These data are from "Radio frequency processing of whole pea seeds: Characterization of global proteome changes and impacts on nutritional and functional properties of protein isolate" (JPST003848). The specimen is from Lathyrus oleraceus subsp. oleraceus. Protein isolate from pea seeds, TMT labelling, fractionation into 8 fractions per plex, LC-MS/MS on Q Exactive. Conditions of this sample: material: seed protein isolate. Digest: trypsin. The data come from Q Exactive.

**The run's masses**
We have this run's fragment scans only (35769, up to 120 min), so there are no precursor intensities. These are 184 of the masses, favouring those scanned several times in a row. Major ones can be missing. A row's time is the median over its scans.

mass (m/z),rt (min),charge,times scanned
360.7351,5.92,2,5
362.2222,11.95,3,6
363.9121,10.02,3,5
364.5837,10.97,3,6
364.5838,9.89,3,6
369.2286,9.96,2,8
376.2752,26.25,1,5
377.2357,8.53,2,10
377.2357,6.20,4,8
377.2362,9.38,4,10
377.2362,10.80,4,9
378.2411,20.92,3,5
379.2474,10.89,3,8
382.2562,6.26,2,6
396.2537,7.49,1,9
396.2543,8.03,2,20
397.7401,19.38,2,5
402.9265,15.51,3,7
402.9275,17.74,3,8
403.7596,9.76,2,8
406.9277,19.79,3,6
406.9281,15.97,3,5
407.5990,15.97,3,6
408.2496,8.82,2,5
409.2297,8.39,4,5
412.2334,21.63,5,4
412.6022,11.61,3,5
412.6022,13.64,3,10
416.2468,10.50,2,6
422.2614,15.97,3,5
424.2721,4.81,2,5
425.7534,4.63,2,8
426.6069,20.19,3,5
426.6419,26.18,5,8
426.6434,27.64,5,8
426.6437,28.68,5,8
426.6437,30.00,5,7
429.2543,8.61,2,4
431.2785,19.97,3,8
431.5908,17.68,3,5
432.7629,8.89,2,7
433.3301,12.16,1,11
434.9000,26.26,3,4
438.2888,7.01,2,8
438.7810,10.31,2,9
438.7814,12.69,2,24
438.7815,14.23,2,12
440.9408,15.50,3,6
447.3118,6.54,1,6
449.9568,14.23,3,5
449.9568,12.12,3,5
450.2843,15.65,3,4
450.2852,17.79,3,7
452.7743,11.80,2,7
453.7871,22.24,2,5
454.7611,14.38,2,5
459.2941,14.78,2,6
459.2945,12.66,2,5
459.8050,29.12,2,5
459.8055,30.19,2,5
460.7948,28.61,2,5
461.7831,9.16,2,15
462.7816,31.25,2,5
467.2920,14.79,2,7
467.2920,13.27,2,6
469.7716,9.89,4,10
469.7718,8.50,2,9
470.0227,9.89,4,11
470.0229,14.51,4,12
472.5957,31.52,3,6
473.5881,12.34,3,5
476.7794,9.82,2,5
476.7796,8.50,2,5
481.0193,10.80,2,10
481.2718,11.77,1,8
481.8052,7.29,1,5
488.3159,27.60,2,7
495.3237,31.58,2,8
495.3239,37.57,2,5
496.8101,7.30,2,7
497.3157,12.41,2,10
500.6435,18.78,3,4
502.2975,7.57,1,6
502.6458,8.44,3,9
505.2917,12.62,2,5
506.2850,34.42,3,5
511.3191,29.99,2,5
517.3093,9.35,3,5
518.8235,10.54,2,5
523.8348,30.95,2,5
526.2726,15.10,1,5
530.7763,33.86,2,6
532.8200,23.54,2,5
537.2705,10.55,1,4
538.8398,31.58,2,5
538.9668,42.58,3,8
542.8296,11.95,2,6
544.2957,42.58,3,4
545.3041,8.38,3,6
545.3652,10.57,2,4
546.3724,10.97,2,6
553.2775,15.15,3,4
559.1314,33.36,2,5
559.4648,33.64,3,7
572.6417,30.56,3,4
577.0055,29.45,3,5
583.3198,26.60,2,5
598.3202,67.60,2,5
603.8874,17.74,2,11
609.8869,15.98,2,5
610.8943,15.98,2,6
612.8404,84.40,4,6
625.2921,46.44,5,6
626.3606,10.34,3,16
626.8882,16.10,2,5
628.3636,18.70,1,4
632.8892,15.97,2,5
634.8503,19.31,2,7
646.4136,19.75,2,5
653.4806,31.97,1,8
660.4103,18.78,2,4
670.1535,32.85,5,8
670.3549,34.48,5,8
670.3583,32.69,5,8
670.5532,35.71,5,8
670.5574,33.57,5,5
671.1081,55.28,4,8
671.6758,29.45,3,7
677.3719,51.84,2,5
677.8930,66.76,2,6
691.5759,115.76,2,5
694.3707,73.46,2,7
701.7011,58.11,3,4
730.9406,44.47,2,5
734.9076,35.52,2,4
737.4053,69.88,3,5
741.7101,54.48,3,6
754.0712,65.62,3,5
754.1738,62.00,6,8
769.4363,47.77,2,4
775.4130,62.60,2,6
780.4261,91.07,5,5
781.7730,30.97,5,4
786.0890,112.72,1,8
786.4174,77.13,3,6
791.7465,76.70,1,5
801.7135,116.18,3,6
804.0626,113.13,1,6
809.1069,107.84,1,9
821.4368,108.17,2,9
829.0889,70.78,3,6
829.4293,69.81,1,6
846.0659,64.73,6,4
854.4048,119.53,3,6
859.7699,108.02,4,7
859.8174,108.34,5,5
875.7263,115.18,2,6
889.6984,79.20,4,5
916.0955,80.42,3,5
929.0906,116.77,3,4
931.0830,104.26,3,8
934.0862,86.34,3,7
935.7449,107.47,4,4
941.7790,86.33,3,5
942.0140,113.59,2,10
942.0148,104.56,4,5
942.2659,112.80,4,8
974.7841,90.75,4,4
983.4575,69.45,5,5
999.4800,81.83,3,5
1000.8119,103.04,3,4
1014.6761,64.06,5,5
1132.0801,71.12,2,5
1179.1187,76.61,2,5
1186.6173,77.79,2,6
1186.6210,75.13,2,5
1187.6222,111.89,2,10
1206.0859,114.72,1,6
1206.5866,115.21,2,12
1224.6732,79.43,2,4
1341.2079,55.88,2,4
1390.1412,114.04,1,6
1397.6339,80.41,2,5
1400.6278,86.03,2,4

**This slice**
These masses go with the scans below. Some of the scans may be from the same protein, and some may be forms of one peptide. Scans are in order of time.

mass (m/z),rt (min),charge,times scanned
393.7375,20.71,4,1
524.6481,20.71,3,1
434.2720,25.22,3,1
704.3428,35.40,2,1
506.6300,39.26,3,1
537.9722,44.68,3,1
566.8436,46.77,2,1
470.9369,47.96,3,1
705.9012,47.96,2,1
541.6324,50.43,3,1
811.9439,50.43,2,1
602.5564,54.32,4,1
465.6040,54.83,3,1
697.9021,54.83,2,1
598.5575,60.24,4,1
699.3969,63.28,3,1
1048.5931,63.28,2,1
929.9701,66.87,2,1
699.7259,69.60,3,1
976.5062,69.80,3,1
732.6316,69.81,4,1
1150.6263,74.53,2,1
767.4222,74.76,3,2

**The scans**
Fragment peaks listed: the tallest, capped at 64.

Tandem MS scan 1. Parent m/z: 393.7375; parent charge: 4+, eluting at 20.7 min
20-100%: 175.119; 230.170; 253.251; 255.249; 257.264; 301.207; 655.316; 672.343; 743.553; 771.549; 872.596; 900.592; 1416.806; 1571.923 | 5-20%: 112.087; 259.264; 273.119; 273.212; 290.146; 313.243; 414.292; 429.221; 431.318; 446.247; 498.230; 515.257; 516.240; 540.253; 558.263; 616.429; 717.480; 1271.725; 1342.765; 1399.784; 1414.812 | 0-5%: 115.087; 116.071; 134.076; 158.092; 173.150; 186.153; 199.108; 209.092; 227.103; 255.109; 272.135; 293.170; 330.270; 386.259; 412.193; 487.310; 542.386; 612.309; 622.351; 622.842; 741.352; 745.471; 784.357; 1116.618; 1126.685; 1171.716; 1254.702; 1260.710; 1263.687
Annotation: {"imm R-NH3": 112.087, "y1-NH3": 158.092, "y1": 175.119, "cleaved tag": 230.170, "y2-H2O": 272.135, "y2-NH3": 273.119, "a1": 273.212, "y2": 290.146, "b1": 301.207, "b2": 414.292, "y3-NH3": 429.221, "y3": 446.247, "internal PERD": 498.230, "y4-NH3": 558.263, "y5-NH3": 655.316, "y5": 672.343, "a3": 743.553, "b3": 771.549, "y6-NH3": 784.357, "a4": 872.596, "b4": 900.592, "b6": 1126.685, "y8-NH3": 1254.702, "y8": 1271.725, "prec": 1571.923}
Peptide: [+229.1629]-ALK[+229.1629]EPERDR - 99%

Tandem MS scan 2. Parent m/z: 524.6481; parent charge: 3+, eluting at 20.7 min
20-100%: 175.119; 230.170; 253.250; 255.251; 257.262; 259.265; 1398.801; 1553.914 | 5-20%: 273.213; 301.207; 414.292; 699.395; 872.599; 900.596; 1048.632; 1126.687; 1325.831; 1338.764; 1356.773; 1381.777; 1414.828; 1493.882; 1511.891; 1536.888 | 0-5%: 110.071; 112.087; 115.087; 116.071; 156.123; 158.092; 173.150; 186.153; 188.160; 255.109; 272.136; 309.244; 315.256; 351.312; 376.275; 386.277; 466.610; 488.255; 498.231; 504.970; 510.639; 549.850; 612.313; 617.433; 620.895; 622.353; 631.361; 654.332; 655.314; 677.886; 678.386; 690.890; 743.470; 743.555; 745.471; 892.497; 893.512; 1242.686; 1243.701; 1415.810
The same neutral mass as scan 1, in a different charge state and at about the same time. Shared peaks include scan 1's b1, b2, b4, b6 and y1.
Annotation: {"imm R-NH3": 112.087, "y1-NH3": 158.092, "y1": 175.119, "cleaved tag": 230.170, "y2-H2O": 272.136, "a1": 273.213, "b1": 301.207, "b3++": 386.277, "b2": 414.292, "y5-H2O": 654.332, "y5-NH3": 655.314, "a3": 743.555, "a4": 872.599, "b4": 900.596, "b6": 1126.687}
Peptide: [+229.1629]-ALK[+229.1629]EPERDR - 99%

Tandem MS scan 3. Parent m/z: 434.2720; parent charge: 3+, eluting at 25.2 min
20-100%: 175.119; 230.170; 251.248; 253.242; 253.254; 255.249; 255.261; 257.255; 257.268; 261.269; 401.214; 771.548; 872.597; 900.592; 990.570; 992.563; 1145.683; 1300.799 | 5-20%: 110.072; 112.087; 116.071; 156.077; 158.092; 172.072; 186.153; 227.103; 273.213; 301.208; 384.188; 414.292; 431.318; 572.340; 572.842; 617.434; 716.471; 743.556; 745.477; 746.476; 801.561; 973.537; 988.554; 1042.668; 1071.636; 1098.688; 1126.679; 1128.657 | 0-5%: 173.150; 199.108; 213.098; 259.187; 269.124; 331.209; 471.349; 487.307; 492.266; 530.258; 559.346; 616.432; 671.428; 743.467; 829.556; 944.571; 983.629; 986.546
Against scan 1, this peptide measures about 271.13 Da lighter. Shared peaks include scan 1's b1, b2, b3, b4, b6 and y1. Shifted by that mass: that scan's y5 to 401.214 (y3 here).
Annotation: {"imm R-NH3": 112.087, "y1-NH3": 158.092, "y1": 175.119, "cleaved tag": 230.170, "a1": 273.213, "b1": 301.208, "y3-NH3": 384.188, "y3": 401.214, "b2": 414.292, "y4": 530.258, "a3": 743.556, "b3": 771.548, "a4": 872.597, "b4": 900.592, "a6": 1098.688, "b6": 1126.679, "prec": 1300.799}
Peptide: [+229.1629]-ALK[+229.1629]EPER - 99%

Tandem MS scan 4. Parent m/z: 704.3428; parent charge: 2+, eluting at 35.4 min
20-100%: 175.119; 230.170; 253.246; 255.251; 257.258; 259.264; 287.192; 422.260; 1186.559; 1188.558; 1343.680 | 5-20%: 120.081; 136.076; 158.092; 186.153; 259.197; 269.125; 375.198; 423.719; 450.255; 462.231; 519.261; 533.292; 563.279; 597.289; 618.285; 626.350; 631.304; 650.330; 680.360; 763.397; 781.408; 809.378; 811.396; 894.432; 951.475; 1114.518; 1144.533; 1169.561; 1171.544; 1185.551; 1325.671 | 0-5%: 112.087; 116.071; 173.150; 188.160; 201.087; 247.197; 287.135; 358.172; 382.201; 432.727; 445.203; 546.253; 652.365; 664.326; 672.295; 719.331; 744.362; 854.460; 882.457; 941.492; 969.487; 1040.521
Annotation: {"imm R-NH3": 112.087, "imm F": 120.081, "imm Y": 136.076, "y1-NH3": 158.092, "y1": 175.119, "cleaved tag": 230.170, "a1": 259.197, "y2-NH3": 287.135, "b1": 287.192, "y3-NH3": 358.172, "y3": 375.198, "a2": 422.260, "y4-NH3": 445.203, "b2": 450.255, "y4": 462.231, "b3-CH4SO": 533.292, "y5-NH3": 546.253, "y5": 563.279, "b3": 597.289, "y6": 664.326, "b4-CH4SO": 680.360, "b4": 744.362, "b5-CH4SO": 781.408, "y7": 811.396, "b6-CH4SO": 882.457, "y8-CH4SO": 894.432, "b7-CH4SO": 969.487, "b8-CH4SO": 1040.521, "b9-CH4SO": 1169.561}
Peptide: [+229.1629]-GYM[+15.9949]FTTSAER - 99%

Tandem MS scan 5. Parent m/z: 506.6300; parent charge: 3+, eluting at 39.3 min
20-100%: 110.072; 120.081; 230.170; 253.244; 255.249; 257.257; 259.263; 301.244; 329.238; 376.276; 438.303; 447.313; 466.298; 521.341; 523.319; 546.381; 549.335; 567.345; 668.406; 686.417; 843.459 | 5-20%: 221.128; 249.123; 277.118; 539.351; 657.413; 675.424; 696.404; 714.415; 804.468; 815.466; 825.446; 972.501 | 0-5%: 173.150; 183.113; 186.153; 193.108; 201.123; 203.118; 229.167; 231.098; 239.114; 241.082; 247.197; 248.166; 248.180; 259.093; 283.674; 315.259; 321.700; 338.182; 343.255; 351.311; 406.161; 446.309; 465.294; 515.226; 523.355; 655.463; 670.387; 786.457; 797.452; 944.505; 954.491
Annotation: {"imm H": 110.072, "imm F": 120.081, "internal TF-CO": 221.128, "cleaved tag": 230.170, "internal EE-CO": 231.098, "internal HT": 239.114, "internal EE-H2O": 241.082, "internal TF": 249.123, "internal EE": 259.093, "internal FE": 277.118, "a1": 301.244, "b1": 329.238, "y1": 376.276, "internal FEE": 406.161, "a2": 438.303, "y2": 447.313, "b2": 466.298, "internal HTFE": 515.226, "a3": 539.351, "y3": 546.381, "b3-H2O": 549.335, "b3": 567.345, "y4-H2O": 657.413, "y4": 675.424, "a4": 686.417, "b4-H2O": 696.404, "b4": 714.415, "y5-H2O": 786.457, "y5": 804.468, "a5": 815.466, "b5-H2O": 825.446, "b5": 843.459, "a6": 944.505, "b6-H2O": 954.491, "b6": 972.501}
Peptide: [+229.1629]-VHTFEEVAK[+229.1629] - 99%

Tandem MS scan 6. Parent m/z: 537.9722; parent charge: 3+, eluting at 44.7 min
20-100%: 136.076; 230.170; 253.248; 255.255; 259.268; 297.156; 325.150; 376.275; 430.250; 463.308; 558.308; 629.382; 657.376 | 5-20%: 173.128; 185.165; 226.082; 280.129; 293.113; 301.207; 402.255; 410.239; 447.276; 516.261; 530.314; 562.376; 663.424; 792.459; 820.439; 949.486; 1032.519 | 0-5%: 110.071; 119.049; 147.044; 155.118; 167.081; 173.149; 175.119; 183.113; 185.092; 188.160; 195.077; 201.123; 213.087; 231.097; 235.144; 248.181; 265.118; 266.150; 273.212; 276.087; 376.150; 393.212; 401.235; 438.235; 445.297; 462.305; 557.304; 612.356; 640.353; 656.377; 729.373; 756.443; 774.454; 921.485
Annotation: {"imm Y": 136.076, "internal TV-CO": 173.128, "internal TV-H2O": 183.113, "internal TV": 201.123, "internal ET-H2O": 213.087, "cleaved tag": 230.170, "internal ET": 231.097, "internal YE-CO": 265.118, "a1": 273.212, "internal YE": 293.113, "b1": 301.207, "y1": 376.275, "a2": 402.255, "b2": 430.250, "y2-H2O": 445.297, "y2": 463.308, "a3": 530.314, "b3": 558.308, "y3": 562.376, "a4": 629.382, "b4-NH3": 640.353, "b4": 657.376, "y4": 663.424, "y5-H2O": 774.454, "y5": 792.459, "b5": 820.439, "a6": 921.485, "b6": 949.486, "b7-H2O": 1032.519}
Peptide: [+229.1629]-AEQVYETVSK[+229.1629] - 99%

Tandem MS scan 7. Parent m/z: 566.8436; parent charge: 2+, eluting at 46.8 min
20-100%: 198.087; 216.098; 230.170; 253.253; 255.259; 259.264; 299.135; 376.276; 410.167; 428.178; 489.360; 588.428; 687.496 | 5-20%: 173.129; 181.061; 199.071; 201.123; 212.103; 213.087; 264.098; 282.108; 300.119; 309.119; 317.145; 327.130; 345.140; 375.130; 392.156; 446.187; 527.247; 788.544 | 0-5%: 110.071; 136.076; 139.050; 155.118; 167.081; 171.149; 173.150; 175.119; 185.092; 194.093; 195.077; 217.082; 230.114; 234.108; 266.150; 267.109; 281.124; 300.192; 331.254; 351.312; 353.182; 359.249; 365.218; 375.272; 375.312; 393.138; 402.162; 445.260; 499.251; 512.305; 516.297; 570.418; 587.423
Annotation: {"internal TV-CO": 173.129, "internal SQ-H2O": 198.087, "b2-H2O": 199.071, "internal TV": 201.123, "internal QT-H2O": 212.103, "internal SQ": 216.098, "b2": 217.082, "internal QT": 230.114, "cleaved tag": 230.170, "internal TVV": 300.192, "a3": 317.145, "b3-H2O": 327.130, "b3": 345.140, "y1-NH3": 359.249, "y1": 376.276, "b4-H2O": 428.178, "b4": 446.187, "y2": 489.360, "b5-H2O": 527.247, "y3-H2O": 570.418, "y3": 588.428, "y4": 687.496, "y5": 788.544}
Peptide: [+42.0106]-SSQTVVLK[+229.1629] - 99%

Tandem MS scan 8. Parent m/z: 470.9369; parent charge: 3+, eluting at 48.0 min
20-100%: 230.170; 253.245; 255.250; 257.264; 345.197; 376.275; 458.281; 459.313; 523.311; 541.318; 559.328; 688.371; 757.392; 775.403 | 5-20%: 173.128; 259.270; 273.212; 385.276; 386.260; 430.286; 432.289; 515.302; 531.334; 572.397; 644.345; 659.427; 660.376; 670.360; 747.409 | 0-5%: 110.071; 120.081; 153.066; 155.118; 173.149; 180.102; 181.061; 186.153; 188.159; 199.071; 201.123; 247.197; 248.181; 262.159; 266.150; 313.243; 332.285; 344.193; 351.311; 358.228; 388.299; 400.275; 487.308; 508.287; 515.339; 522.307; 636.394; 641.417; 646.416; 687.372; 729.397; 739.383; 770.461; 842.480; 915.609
Annotation: {"internal SL-CO": 173.128, "internal SL": 201.123, "cleaved tag": 230.170, "y2++": 262.159, "b1": 345.197, "y1": 376.275, "a2": 430.286, "b2": 458.281, "y2-CH4SO": 459.313, "y2": 523.311, "a3": 531.334, "b3-H2O": 541.318, "b3": 559.328, "y3-CH4SO": 572.397, "y3": 636.394, "y4-CH4SO": 659.427, "a4": 660.376, "b4-H2O": 670.360, "b4": 688.371, "a5": 747.409, "b5-H2O": 757.392, "b5": 775.403}
Peptide: [+229.1629]-DLTESLM[+15.9949]K[+229.1629] - 99%

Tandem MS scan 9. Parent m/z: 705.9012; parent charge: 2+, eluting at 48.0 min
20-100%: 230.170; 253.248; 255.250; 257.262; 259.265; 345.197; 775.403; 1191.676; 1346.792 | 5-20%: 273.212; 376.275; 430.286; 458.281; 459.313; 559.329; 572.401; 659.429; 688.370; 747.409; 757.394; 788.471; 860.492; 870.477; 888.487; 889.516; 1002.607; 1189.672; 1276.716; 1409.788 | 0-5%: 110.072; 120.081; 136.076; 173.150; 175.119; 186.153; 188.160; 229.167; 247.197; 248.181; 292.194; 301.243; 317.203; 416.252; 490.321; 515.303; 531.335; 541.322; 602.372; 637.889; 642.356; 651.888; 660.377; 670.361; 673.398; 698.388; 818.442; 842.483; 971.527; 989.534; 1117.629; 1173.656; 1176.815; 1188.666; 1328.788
Same neutral mass as scan 8, at another charge and at about the same time. Shared peaks include that scan's b1, b2, b3, b4, b5 and y1.
Annotation: {"cleaved tag": 230.170, "a1": 317.203, "b1": 345.197, "y1": 376.275, "a2": 430.286, "b2": 458.281, "y2-CH4SO": 459.313, "a3": 531.335, "b3-H2O": 541.322, "b3": 559.329, "y3-CH4SO": 572.401, "y4-CH4SO": 659.429, "a4": 660.377, "b4-H2O": 670.361, "b4": 688.370, "a5": 747.409, "b5-H2O": 757.394, "b5": 775.403, "y5-CH4SO": 788.471, "a6": 860.492, "b6-H2O": 870.477, "b6": 888.487, "y6-CH4SO": 889.516, "b7-CH4SO": 971.527, "y7-CH4SO": 1002.607}
Peptide: [+229.1629]-DLTESLM[+15.9949]K[+229.1629] - 99%

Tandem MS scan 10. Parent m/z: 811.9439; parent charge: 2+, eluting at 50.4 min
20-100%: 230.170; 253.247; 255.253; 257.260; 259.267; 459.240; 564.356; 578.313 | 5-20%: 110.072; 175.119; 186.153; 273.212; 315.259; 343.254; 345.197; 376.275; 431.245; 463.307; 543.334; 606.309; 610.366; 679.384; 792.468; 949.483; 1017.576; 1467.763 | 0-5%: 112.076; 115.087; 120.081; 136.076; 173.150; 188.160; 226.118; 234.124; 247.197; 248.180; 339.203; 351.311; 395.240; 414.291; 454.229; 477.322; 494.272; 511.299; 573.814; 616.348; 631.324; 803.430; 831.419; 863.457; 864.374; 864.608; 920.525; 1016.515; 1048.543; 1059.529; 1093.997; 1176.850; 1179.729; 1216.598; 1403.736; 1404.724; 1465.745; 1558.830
Annotation: {"imm F": 120.081, "cleaved tag": 230.170, "internal PQL": 339.203, "b1": 345.197, "y1": 376.275, "a2": 431.245, "internal PQLD": 454.229, "b2": 459.240, "y2": 463.307, "y3": 564.356, "a3": 578.313, "b3": 606.309, "y4": 679.384, "y5": 792.468, "prec-NH3++": 803.430, "b5": 831.419, "y6": 920.525, "y7": 1017.576, "b7": 1059.529}
Peptide: [+229.1629]-DNFPQLDTSK[+229.1629] - 99%

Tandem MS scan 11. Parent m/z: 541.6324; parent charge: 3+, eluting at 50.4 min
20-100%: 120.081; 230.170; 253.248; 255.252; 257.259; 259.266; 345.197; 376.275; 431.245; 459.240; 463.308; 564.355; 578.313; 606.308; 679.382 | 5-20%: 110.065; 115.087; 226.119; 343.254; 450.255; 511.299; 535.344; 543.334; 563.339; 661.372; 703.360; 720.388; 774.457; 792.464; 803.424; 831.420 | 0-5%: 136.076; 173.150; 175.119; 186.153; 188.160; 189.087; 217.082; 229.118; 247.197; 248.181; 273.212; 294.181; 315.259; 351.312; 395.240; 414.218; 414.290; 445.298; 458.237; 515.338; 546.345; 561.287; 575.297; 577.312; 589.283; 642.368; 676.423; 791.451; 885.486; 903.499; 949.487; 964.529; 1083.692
The same neutral mass as scan 10, at another charge and at about the same time. The peaks in common include that scan's b2, b3, b5, y1, y2, y3, y4 and y5.
Annotation: {"imm F": 120.081, "internal TS": 189.087, "internal DT": 217.082, "internal PQ": 226.119, "internal LD": 229.118, "cleaved tag": 230.170, "b1": 345.197, "y1": 376.275, "a2": 431.245, "y2-H2O": 445.298, "b2": 459.240, "y2": 463.308, "y3-H2O": 546.345, "y3": 564.355, "a3": 578.313, "b3-NH3": 589.283, "b3": 606.308, "y4-H2O": 661.372, "y4": 679.382, "b4": 703.360, "y5-H2O": 774.457, "y5": 792.464, "a5": 803.424, "b5": 831.420, "y6-NH3": 903.499}
Peptide: [+229.1629]-DNFPQLDTSK[+229.1629] - 99%

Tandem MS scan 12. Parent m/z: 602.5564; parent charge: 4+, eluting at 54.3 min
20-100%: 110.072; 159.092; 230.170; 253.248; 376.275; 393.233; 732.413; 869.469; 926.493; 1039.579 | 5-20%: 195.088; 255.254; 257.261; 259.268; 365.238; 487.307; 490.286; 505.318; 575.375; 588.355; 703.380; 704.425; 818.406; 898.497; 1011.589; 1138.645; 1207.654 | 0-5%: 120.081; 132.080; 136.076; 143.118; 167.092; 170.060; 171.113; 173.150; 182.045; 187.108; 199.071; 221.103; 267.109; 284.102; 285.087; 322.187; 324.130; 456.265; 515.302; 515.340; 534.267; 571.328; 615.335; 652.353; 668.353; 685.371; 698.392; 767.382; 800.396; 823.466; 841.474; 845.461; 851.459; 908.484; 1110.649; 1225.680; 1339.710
Annotation: {"imm H": 110.072, "imm Y": 136.076, "internal GI-CO": 143.118, "imm W": 159.092, "internal HG-CO": 167.092, "internal GI": 171.113, "internal VS": 187.108, "internal HG": 195.088, "cleaved tag": 230.170, "internal EH": 267.109, "internal EHG": 324.130, "a1": 365.238, "y1": 376.275, "b1": 393.233, "y2-H2O": 487.307, "b2": 490.286, "y2": 505.318, "internal PIEHG": 534.267, "a3": 575.375, "y3-CH4SO": 588.355, "y3": 652.353, "y4-CH4SO": 703.380, "b4": 732.413, "y4": 767.382, "y5-CH4SO": 818.406, "a5": 841.474, "b5-H2O": 851.459, "b5": 869.469, "a6": 898.497, "b6-H2O": 908.484, "b6": 926.493, "a7": 1011.589, "b7": 1039.579, "a8": 1110.649, "b8": 1138.645, "b9": 1225.680, "b10": 1339.710}
Peptide: [+229.1629]-YPIEHGIVSNWDDM[+15.9949]EK[+229.1629] - 99%

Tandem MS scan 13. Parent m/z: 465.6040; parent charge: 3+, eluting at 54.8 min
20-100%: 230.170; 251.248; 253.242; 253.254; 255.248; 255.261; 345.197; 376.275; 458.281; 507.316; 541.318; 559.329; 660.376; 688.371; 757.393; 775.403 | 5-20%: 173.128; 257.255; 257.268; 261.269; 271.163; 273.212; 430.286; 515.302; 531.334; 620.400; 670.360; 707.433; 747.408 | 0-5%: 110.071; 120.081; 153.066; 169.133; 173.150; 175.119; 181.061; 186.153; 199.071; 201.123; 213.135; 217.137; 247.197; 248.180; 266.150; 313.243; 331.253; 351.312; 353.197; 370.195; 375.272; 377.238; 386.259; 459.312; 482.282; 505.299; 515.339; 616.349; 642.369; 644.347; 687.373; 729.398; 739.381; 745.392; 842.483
Relative to scan 9, this peptide measures about 16.00 Da lighter. The peaks in common include scan 9's b1, b2, b3, b4, b5 and y1.
Annotation: {"internal SL-CO": 173.128, "internal SL": 201.123, "cleaved tag": 230.170, "b1": 345.197, "y1": 376.275, "a2": 430.286, "b2": 458.281, "y2": 507.316, "a3": 531.334, "b3-H2O": 541.318, "b3": 559.329, "y3": 620.400, "a4": 660.376, "b4-H2O": 670.360, "b4": 688.371, "y4": 707.433, "a5": 747.408, "b5-H2O": 757.393, "b5": 775.403}
Peptide: [+229.1629]-DLTESLMK[+229.1629] - 99%

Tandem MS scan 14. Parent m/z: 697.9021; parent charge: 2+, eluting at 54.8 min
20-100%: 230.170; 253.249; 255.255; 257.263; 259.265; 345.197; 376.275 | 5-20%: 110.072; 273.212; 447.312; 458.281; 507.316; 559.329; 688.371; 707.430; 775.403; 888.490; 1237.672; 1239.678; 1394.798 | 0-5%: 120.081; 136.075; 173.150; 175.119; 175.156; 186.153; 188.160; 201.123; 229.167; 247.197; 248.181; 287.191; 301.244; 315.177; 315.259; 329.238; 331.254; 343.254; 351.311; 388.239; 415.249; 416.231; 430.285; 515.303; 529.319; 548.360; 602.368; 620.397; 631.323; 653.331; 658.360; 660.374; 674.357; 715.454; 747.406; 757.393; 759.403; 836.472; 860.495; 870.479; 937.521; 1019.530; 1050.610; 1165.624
The same neutral mass as scan 13, at another charge and at about the same time. Shared peaks include that scan's b2, b3, b4, b5, y1, y2, y3 and y4.
Annotation: {"cleaved tag": 230.170, "b1": 345.197, "y1": 376.275, "a2": 430.285, "b2": 458.281, "y2": 507.316, "b3": 559.329, "y3": 620.397, "a4": 660.374, "b4": 688.371, "y4": 707.430, "a5": 747.406, "b5-H2O": 757.393, "b5": 775.403, "y5": 836.472, "a6": 860.495, "b6-H2O": 870.479, "b6": 888.490, "y6": 937.521, "b7": 1019.530, "y7": 1050.610, "prec": 1394.798}
Peptide: [+229.1629]-DLTESLMK[+229.1629] - 99%

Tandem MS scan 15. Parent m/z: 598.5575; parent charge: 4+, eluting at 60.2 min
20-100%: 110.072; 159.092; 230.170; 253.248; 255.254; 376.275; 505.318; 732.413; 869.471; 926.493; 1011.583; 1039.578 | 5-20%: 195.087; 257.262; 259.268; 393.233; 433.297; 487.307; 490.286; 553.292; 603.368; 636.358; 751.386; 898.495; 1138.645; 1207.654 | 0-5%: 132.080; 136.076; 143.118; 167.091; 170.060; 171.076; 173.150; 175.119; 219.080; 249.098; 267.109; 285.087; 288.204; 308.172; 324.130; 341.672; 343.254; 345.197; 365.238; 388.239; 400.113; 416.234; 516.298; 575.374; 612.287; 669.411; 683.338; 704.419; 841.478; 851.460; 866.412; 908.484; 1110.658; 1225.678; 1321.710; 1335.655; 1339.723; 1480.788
Against scan 12, this peptide measures about 16.00 Da lighter. Recurring here: scan 12's b5, b6, b7, b8, b9, b10, y1 and y2. Shifted by that mass: scan 12's y3 to 636.358, y4 to 751.386.
Annotation: {"imm H": 110.072, "imm Y": 136.076, "imm W": 159.092, "internal HG-CO": 167.091, "internal HG": 195.087, "cleaved tag": 230.170, "internal EH-H2O": 249.098, "internal EH": 267.109, "internal HGI": 308.172, "internal EHG": 324.130, "a1": 365.238, "y1": 376.275, "b1": 393.233, "y2-H2O": 487.307, "b2": 490.286, "y2": 505.318, "a3": 575.374, "b3": 603.368, "y3": 636.358, "a4": 704.419, "b4": 732.413, "y4": 751.386, "a5": 841.478, "b5-H2O": 851.460, "y5": 866.412, "b5": 869.471, "a6": 898.495, "b6-H2O": 908.484, "b6": 926.493, "a7": 1011.583, "b7": 1039.578, "b8": 1138.645, "b9": 1225.678, "b10-H2O": 1321.710, "b10": 1339.723}
Peptide: [+229.1629]-YPIEHGIVSNWDDMEK[+229.1629] - 99%

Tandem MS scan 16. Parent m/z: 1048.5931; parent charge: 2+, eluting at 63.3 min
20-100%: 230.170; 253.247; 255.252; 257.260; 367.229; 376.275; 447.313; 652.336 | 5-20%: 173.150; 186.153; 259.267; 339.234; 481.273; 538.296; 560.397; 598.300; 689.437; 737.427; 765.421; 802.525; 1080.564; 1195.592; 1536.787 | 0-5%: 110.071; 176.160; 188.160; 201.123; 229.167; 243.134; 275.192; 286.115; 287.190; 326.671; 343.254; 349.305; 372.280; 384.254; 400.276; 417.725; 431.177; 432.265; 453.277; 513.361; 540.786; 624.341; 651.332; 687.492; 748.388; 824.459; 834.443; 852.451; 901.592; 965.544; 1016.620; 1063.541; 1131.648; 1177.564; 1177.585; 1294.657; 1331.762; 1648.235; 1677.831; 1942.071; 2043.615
Annotation: {"imm H": 110.071, "cleaved tag": 230.170, "internal NGN": 286.115, "a1": 339.234, "b1": 367.229, "y1": 376.275, "internal SLDD": 431.177, "y2": 447.313, "a2": 453.277, "b2": 481.273, "b3": 538.296, "b8++": 540.786, "y3": 560.397, "b9++": 598.300, "a4": 624.341, "b4": 652.336, "y4": 689.437, "a5": 737.427, "b5-NH3": 748.388, "b5": 765.421, "y5": 802.525, "a6": 824.459, "b6-H2O": 834.443, "b6": 852.451, "y6": 901.592, "b7": 965.544, "y7": 1016.620, "b8-NH3": 1063.541, "b8": 1080.564, "y8": 1131.648, "b9-H2O": 1177.585, "b9": 1195.592, "b10": 1294.657, "y10": 1331.762, "b12": 1536.787}
Peptide: [+229.1629]-HNGNISLDDVIEIAK[+229.1629] - 99%

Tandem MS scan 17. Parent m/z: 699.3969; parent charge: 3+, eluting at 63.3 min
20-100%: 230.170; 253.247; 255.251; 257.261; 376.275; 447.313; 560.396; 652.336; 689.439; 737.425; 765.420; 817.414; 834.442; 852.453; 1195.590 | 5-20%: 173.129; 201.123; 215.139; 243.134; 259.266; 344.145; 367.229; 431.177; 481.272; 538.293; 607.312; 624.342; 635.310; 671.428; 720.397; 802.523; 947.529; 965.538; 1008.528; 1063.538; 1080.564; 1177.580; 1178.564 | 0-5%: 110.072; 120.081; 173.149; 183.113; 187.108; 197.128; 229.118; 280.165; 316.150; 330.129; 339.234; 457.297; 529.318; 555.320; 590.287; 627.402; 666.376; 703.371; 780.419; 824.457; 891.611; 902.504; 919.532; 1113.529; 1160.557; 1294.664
The same neutral mass as scan 16, in a different charge state and at about the same time. The peaks in common include that scan's b8, b9, b10, y1, y2, y3, y4 and y5.
Annotation: {"imm H": 110.072, "internal IS-CO": 173.129, "internal IS-H2O": 183.113, "internal IS": 201.123, "internal IE-CO": 215.139, "internal LD": 229.118, "cleaved tag": 230.170, "internal IE": 243.134, "internal SLD": 316.150, "internal DDV": 330.129, "a1": 339.234, "internal LDD": 344.145, "b1": 367.229, "y1": 376.275, "internal SLDD": 431.177, "y2": 447.313, "b2": 481.272, "b3": 538.293, "y3": 560.396, "a4": 624.342, "b4-NH3": 635.310, "b4": 652.336, "y4-H2O": 671.428, "y4": 689.439, "a5": 737.425, "b5": 765.420, "y5": 802.523, "a6": 824.457, "b6-H2O": 834.442, "b6": 852.453, "b7-H2O": 947.529, "b7": 965.538, "b8-NH3": 1063.538, "b8": 1080.564, "b9-H2O": 1177.580, "b9-NH3": 1178.564, "b9": 1195.590, "b10": 1294.664}
Peptide: [+229.1629]-HNGNISLDDVIEIAK[+229.1629] - 99%

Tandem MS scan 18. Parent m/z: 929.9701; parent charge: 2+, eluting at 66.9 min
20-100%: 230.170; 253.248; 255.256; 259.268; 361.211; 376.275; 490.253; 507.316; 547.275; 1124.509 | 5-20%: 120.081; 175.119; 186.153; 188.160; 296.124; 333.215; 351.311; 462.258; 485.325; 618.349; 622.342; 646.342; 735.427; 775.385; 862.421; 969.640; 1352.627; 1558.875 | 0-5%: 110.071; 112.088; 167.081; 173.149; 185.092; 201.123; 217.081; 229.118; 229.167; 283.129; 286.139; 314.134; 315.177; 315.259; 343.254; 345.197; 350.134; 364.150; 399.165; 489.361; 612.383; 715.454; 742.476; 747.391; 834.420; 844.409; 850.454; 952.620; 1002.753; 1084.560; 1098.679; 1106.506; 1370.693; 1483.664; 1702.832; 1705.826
Annotation: {"imm F": 120.081, "cleaved tag": 230.170, "internal EGV": 286.139, "a1": 333.215, "internal SFD": 350.134, "b1": 361.211, "internal ESF": 364.150, "y1": 376.275, "a2": 462.258, "b2": 490.253, "y2": 507.316, "b3": 547.275, "a4": 618.349, "y3": 622.342, "b4": 646.342, "y4": 735.427, "a5": 747.391, "b5": 775.385, "a6": 834.420, "b6-H2O": 844.409, "y5": 850.454, "b6": 862.421, "y7": 1084.560, "b8-H2O": 1106.506, "b8": 1124.509, "b10": 1352.627, "b11": 1483.664}
Peptide: [+229.1629]-MEGVESFDIDMK[+229.1629] - 99%

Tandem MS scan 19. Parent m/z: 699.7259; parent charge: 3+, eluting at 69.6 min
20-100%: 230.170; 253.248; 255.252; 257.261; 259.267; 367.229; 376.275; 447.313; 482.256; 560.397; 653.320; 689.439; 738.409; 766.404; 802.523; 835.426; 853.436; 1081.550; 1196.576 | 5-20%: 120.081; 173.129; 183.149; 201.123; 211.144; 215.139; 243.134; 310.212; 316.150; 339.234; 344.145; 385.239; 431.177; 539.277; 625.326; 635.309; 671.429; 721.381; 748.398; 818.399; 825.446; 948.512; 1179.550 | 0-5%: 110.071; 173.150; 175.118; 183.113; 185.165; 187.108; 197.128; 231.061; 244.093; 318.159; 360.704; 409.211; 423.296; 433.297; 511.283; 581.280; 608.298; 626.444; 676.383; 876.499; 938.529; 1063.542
Relative to scan 16, this peptide measures about 0.98 Da heavier. The peaks in common include scan 16's b1, y1, y2, y3, y4 and y5. Moved by the same mass: scan 16's b2 to 482.256, b3 to 539.277, b4 to 653.320, b5 to 766.404, b6 to 853.436.
Annotation: {"imm H": 110.071, "internal IS-CO": 173.129, "internal IS-H2O": 183.113, "internal IS": 201.123, "internal IE-CO": 215.139, "cleaved tag": 230.170, "internal DD": 231.061, "internal IE": 243.134, "internal SLD": 316.150, "b4-H2O++": 318.159, "a1": 339.234, "internal LDD": 344.145, "b1": 367.229, "y1": 376.275, "internal SLDD": 431.177, "y2": 447.313, "b2": 482.256, "a3": 511.283, "b3": 539.277, "y3": 560.397, "a4": 625.326, "b4-H2O": 635.309, "b4": 653.320, "y4-H2O": 671.429, "y4": 689.439, "a5": 738.409, "b5-H2O": 748.398, "b5": 766.404, "y5": 802.523, "a6": 825.446, "b6-H2O": 835.426, "b6": 853.436, "b7-H2O": 948.512, "b8-H2O": 1063.542, "b8": 1081.550, "b9-NH3": 1179.550, "b9": 1196.576}
Peptide: [+229.1629]-HN[+0.9840]GNISLDDVIEIAK[+229.1629] - 99%

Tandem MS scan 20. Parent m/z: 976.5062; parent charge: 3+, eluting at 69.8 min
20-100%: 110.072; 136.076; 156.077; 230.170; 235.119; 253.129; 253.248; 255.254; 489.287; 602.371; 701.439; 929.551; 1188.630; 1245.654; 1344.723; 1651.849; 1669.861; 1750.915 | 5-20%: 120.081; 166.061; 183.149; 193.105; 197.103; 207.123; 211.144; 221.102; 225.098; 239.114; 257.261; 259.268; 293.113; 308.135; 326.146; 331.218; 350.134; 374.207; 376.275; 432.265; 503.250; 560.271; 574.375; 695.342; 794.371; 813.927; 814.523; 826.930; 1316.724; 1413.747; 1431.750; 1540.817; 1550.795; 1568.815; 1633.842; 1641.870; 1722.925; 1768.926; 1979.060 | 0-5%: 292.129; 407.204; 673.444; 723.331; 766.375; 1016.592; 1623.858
Annotation: {"imm H": 110.072, "imm Y": 136.076, "y1": 156.077, "internal PI-CO": 183.149, "internal SH-CO": 197.103, "internal PI": 211.144, "internal HT-H2O": 221.102, "internal SH": 225.098, "cleaved tag": 230.170, "y2-H2O": 235.119, "internal HT": 239.114, "y2": 253.129, "internal GYA": 292.129, "internal YE": 293.113, "internal SHT-H2O": 308.135, "internal SHT": 326.146, "b1": 331.218, "internal YEG": 350.134, "internal PIY": 374.207, "b2": 432.265, "b3": 489.287, "internal PIYE": 503.250, "internal PIYEG": 560.271, "a4": 574.375, "b4": 602.371, "a5": 673.444, "b5": 701.439, "internal PIYEGY": 723.331, "b6": 814.523, "b7": 929.551, "b8": 1016.592, "b10": 1188.630, "b11": 1245.654, "a12": 1316.724, "b12": 1344.723, "b13-H2O": 1413.747, "b13": 1431.750, "a14": 1540.817, "b14-H2O": 1550.795, "b14": 1568.815, "a15": 1641.870, "b15-H2O": 1651.849, "b15": 1669.861, "b16-H2O": 1750.915, "b16": 1768.926, "b18": 1979.060}
Peptide: [+229.1629]-TTGIVLDSGDGVSHTVPIYEGYALPH - 99%

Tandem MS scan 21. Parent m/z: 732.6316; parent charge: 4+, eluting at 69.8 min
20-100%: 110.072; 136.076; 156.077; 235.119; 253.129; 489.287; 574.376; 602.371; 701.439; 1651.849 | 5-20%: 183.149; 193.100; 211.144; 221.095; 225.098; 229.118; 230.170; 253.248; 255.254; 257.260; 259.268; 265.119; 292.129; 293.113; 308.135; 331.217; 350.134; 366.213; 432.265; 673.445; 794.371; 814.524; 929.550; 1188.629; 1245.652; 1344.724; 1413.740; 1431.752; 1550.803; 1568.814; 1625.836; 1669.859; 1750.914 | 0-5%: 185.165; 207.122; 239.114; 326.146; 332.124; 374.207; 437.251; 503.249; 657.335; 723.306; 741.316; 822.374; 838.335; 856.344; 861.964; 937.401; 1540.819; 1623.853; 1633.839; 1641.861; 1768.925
Same neutral mass as scan 20, in a different charge state and at about the same time. The peaks in common include that scan's b11, b12, b13, b14, b15, b16, y1 and y2.
Annotation: {"imm H": 110.072, "imm Y": 136.076, "y1": 156.077, "internal PI-CO": 183.149, "internal PI": 211.144, "internal SH": 225.098, "internal LD": 229.118, "cleaved tag": 230.170, "y2-H2O": 235.119, "internal HT": 239.114, "y2": 253.129, "internal YE-CO": 265.119, "internal GYA": 292.129, "internal YE": 293.113, "internal SHT-H2O": 308.135, "internal SHT": 326.146, "b1": 331.217, "internal YEG-H2O": 332.124, "internal YEG": 350.134, "y3": 366.213, "internal PIY": 374.207, "b2": 432.265, "y4": 437.251, "b3": 489.287, "internal PIYE": 503.249, "a4": 574.376, "b4": 602.371, "y6": 657.335, "a5": 673.445, "b5": 701.439, "b6": 814.524, "b7": 929.550, "b10": 1188.629, "b11": 1245.652, "b12": 1344.724, "b13-H2O": 1413.740, "b13": 1431.752, "a14": 1540.819, "b14-H2O": 1550.803, "b14": 1568.814, "a15": 1641.861, "b15-H2O": 1651.849, "b15": 1669.859, "b16-H2O": 1750.914, "b16": 1768.925}
Peptide: [+229.1629]-TTGIVLDSGDGVSHTVPIYEGYALPH - 99%

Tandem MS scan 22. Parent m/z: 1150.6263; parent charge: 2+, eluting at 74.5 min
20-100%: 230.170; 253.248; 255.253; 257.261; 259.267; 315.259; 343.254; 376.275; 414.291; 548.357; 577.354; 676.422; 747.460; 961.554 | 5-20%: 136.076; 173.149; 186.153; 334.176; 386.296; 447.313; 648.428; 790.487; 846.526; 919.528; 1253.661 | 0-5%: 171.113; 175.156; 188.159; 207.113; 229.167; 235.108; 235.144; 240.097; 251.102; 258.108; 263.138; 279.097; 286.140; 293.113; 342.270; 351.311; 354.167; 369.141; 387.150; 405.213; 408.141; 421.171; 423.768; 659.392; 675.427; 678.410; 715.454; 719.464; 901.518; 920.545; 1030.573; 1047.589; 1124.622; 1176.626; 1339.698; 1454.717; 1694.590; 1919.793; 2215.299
Annotation: {"imm Y": 136.076, "internal VA": 171.113, "internal AY-CO": 207.113, "cleaved tag": 230.170, "internal AY": 235.108, "internal YV-CO": 235.144, "internal EQ-H2O": 240.097, "internal DY-CO": 251.102, "internal EQ": 258.108, "internal YV": 263.138, "internal DY": 279.097, "internal AVD": 286.140, "internal YE": 293.113, "a1": 315.259, "internal AYV": 334.176, "b1": 343.254, "internal EQE-H2O": 369.141, "y1": 376.275, "a2": 386.296, "internal EQE": 387.150, "internal AYVA": 405.213, "internal DYE": 408.141, "b2": 414.291, "internal YEQ": 421.171, "y2": 447.313, "y3": 548.357, "b3": 577.354, "a4": 648.428, "y4-H2O": 659.392, "b4": 676.422, "a5": 719.464, "b5": 747.460, "y5": 790.487, "b6": 846.526, "y6-H2O": 901.518, "y6": 919.528, "b7": 961.554, "y7": 1047.589, "b8": 1124.622, "y8": 1176.626, "b9": 1253.661, "y9": 1339.698, "y10": 1454.717}
Peptide: [+229.1629]-LAYVAVDYEQELETAK[+229.1629] - 99%

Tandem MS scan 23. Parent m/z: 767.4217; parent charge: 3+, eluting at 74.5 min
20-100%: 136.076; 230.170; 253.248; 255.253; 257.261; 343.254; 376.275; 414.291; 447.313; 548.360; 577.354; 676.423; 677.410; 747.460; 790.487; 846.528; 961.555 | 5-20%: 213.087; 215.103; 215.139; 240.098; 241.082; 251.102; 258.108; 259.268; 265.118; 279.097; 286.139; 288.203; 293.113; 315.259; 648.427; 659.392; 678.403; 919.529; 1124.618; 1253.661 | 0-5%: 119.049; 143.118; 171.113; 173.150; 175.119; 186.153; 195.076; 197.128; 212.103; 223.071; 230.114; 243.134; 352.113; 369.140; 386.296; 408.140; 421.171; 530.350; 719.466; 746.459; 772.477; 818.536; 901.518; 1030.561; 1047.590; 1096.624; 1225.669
Same neutral mass as scan 22, at another charge and at about the same time. The peaks in common include scan 22's b8, b9, y1, y2, y3, y5, y6 and y7.
Annotation: {"imm Y": 136.076, "internal VA-CO": 143.118, "internal VA": 171.113, "internal VD": 215.103, "internal EL-CO": 215.139, "internal EQ-CO": 230.114, "cleaved tag": 230.170, "internal EQ-H2O": 240.098, "internal EL": 243.134, "internal DY-CO": 251.102, "internal EQ": 258.108, "internal YE-CO": 265.118, "internal DY": 279.097, "internal AVD": 286.139, "internal YE": 293.113, "a1": 315.259, "b1": 343.254, "y1": 376.275, "a2": 386.296, "internal DYE": 408.140, "b2": 414.291, "internal YEQ": 421.171, "y2": 447.313, "y3-H2O": 530.350, "y3": 548.360, "b3": 577.354, "a4": 648.427, "y4-H2O": 659.392, "b4": 676.423, "a5": 719.466, "b5": 747.460, "y5-H2O": 772.477, "y5": 790.487, "a6": 818.536, "b6": 846.528, "y6-H2O": 901.518, "y6": 919.529, "b7": 961.555, "y7-NH3": 1030.561, "y7": 1047.590, "a8": 1096.624, "b8": 1124.618, "a9": 1225.669, "b9": 1253.661}
Peptide: [+229.1629]-LAYVAVDYEQELETAK[+229.1629] - 99%

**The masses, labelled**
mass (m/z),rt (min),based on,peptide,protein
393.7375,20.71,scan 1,[+229.1629]-ALK[+229.1629]EPERDR,60S ribosomal protein L12-3 (A0A9D4VX85)
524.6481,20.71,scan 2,[+229.1629]-ALK[+229.1629]EPERDR,60S ribosomal protein L12-3 (A0A9D4VX85)
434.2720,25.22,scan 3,[+229.1629]-ALK[+229.1629]EPER,60S ribosomal protein L12-3 (A0A9D4VX85)
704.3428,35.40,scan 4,[+229.1629]-GYM[+15.9949]FTTSAER,Actin-1 (P30164)
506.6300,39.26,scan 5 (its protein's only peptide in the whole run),[+229.1629]-VHTFEEVAK[+229.1629],Cytochrome b5 isoform E (A0A9D4WMB3) (rests on one peptide)
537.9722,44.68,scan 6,[+229.1629]-AEQVYETVSK[+229.1629],HMA domain-containing protein (A0A9D5A453)
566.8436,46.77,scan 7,[+42.0106]-SSQTVVLK[+229.1629],HMA domain-containing protein (A0A9D5A453)
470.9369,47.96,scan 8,[+229.1629]-DLTESLM[+15.9949]K[+229.1629],Actin-1 (P30164)
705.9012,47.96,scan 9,[+229.1629]-DLTESLM[+15.9949]K[+229.1629],Actin-1 (P30164)
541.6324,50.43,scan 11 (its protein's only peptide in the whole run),[+229.1629]-DNFPQLDTSK[+229.1629],S-formylglutathione hydrolase (A0A9D4W5V3) (rests on one peptide)
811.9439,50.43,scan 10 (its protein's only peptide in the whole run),[+229.1629]-DNFPQLDTSK[+229.1629],S-formylglutathione hydrolase (A0A9D4W5V3) (rests on one peptide)
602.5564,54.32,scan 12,[+229.1629]-YPIEHGIVSNWDDM[+15.9949]EK[+229.1629],Actin-1 (P30164)
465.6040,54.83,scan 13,[+229.1629]-DLTESLMK[+229.1629],Actin-1 (P30164)
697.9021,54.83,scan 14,[+229.1629]-DLTESLMK[+229.1629],Actin-1 (P30164)
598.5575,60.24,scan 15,[+229.1629]-YPIEHGIVSNWDDMEK[+229.1629],Actin-1 (P30164)
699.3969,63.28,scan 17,[+229.1629]-HNGNISLDDVIEIAK[+229.1629],60S ribosomal protein L12-3 (A0A9D4VX85)
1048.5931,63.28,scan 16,[+229.1629]-HNGNISLDDVIEIAK[+229.1629],60S ribosomal protein L12-3 (A0A9D4VX85)
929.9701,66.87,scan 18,[+229.1629]-MEGVESFDIDMK[+229.1629],HMA domain-containing protein (A0A9D5A453)
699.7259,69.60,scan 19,[+229.1629]-HN[+0.9840]GNISLDDVIEIAK[+229.1629],60S ribosomal protein L12-3 (A0A9D4VX85)
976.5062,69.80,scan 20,[+229.1629]-TTGIVLDSGDGVSHTVPIYEGYALPH,Actin-1 (P30164)
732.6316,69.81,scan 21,[+229.1629]-TTGIVLDSGDGVSHTVPIYEGYALPH,Actin-1 (P30164)
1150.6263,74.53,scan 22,[+229.1629]-LAYVAVDYEQELETAK[+229.1629],a variant or close relative of Actin-1 (P30164)
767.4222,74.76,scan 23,[+229.1629]-LAYVAVDYEQELETAK[+229.1629],a variant or close relative of Actin-1 (P30164)

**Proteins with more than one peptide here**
- Scans 1, 2, 3, 16, 17 and 19: 3 peptides of 60S ribosomal protein L12-3 (KIW84_057711, A0A9D4VX85). These scans cover residues 85-93 and 101-115 of its 166 residues.
- Scans 4, 8, 9, 12, 13, 14, 15, 20, 21, 22 and 23: 5 peptides of Actin-1 (P30164) or of its close relatives.
- Scans 6, 7 and 18: 3 peptides of HMA domain-containing protein (KIW84_062927, A0A9D5A453). These scans cover residues 2-9, 28-39 and 51-60 of its 128 residues.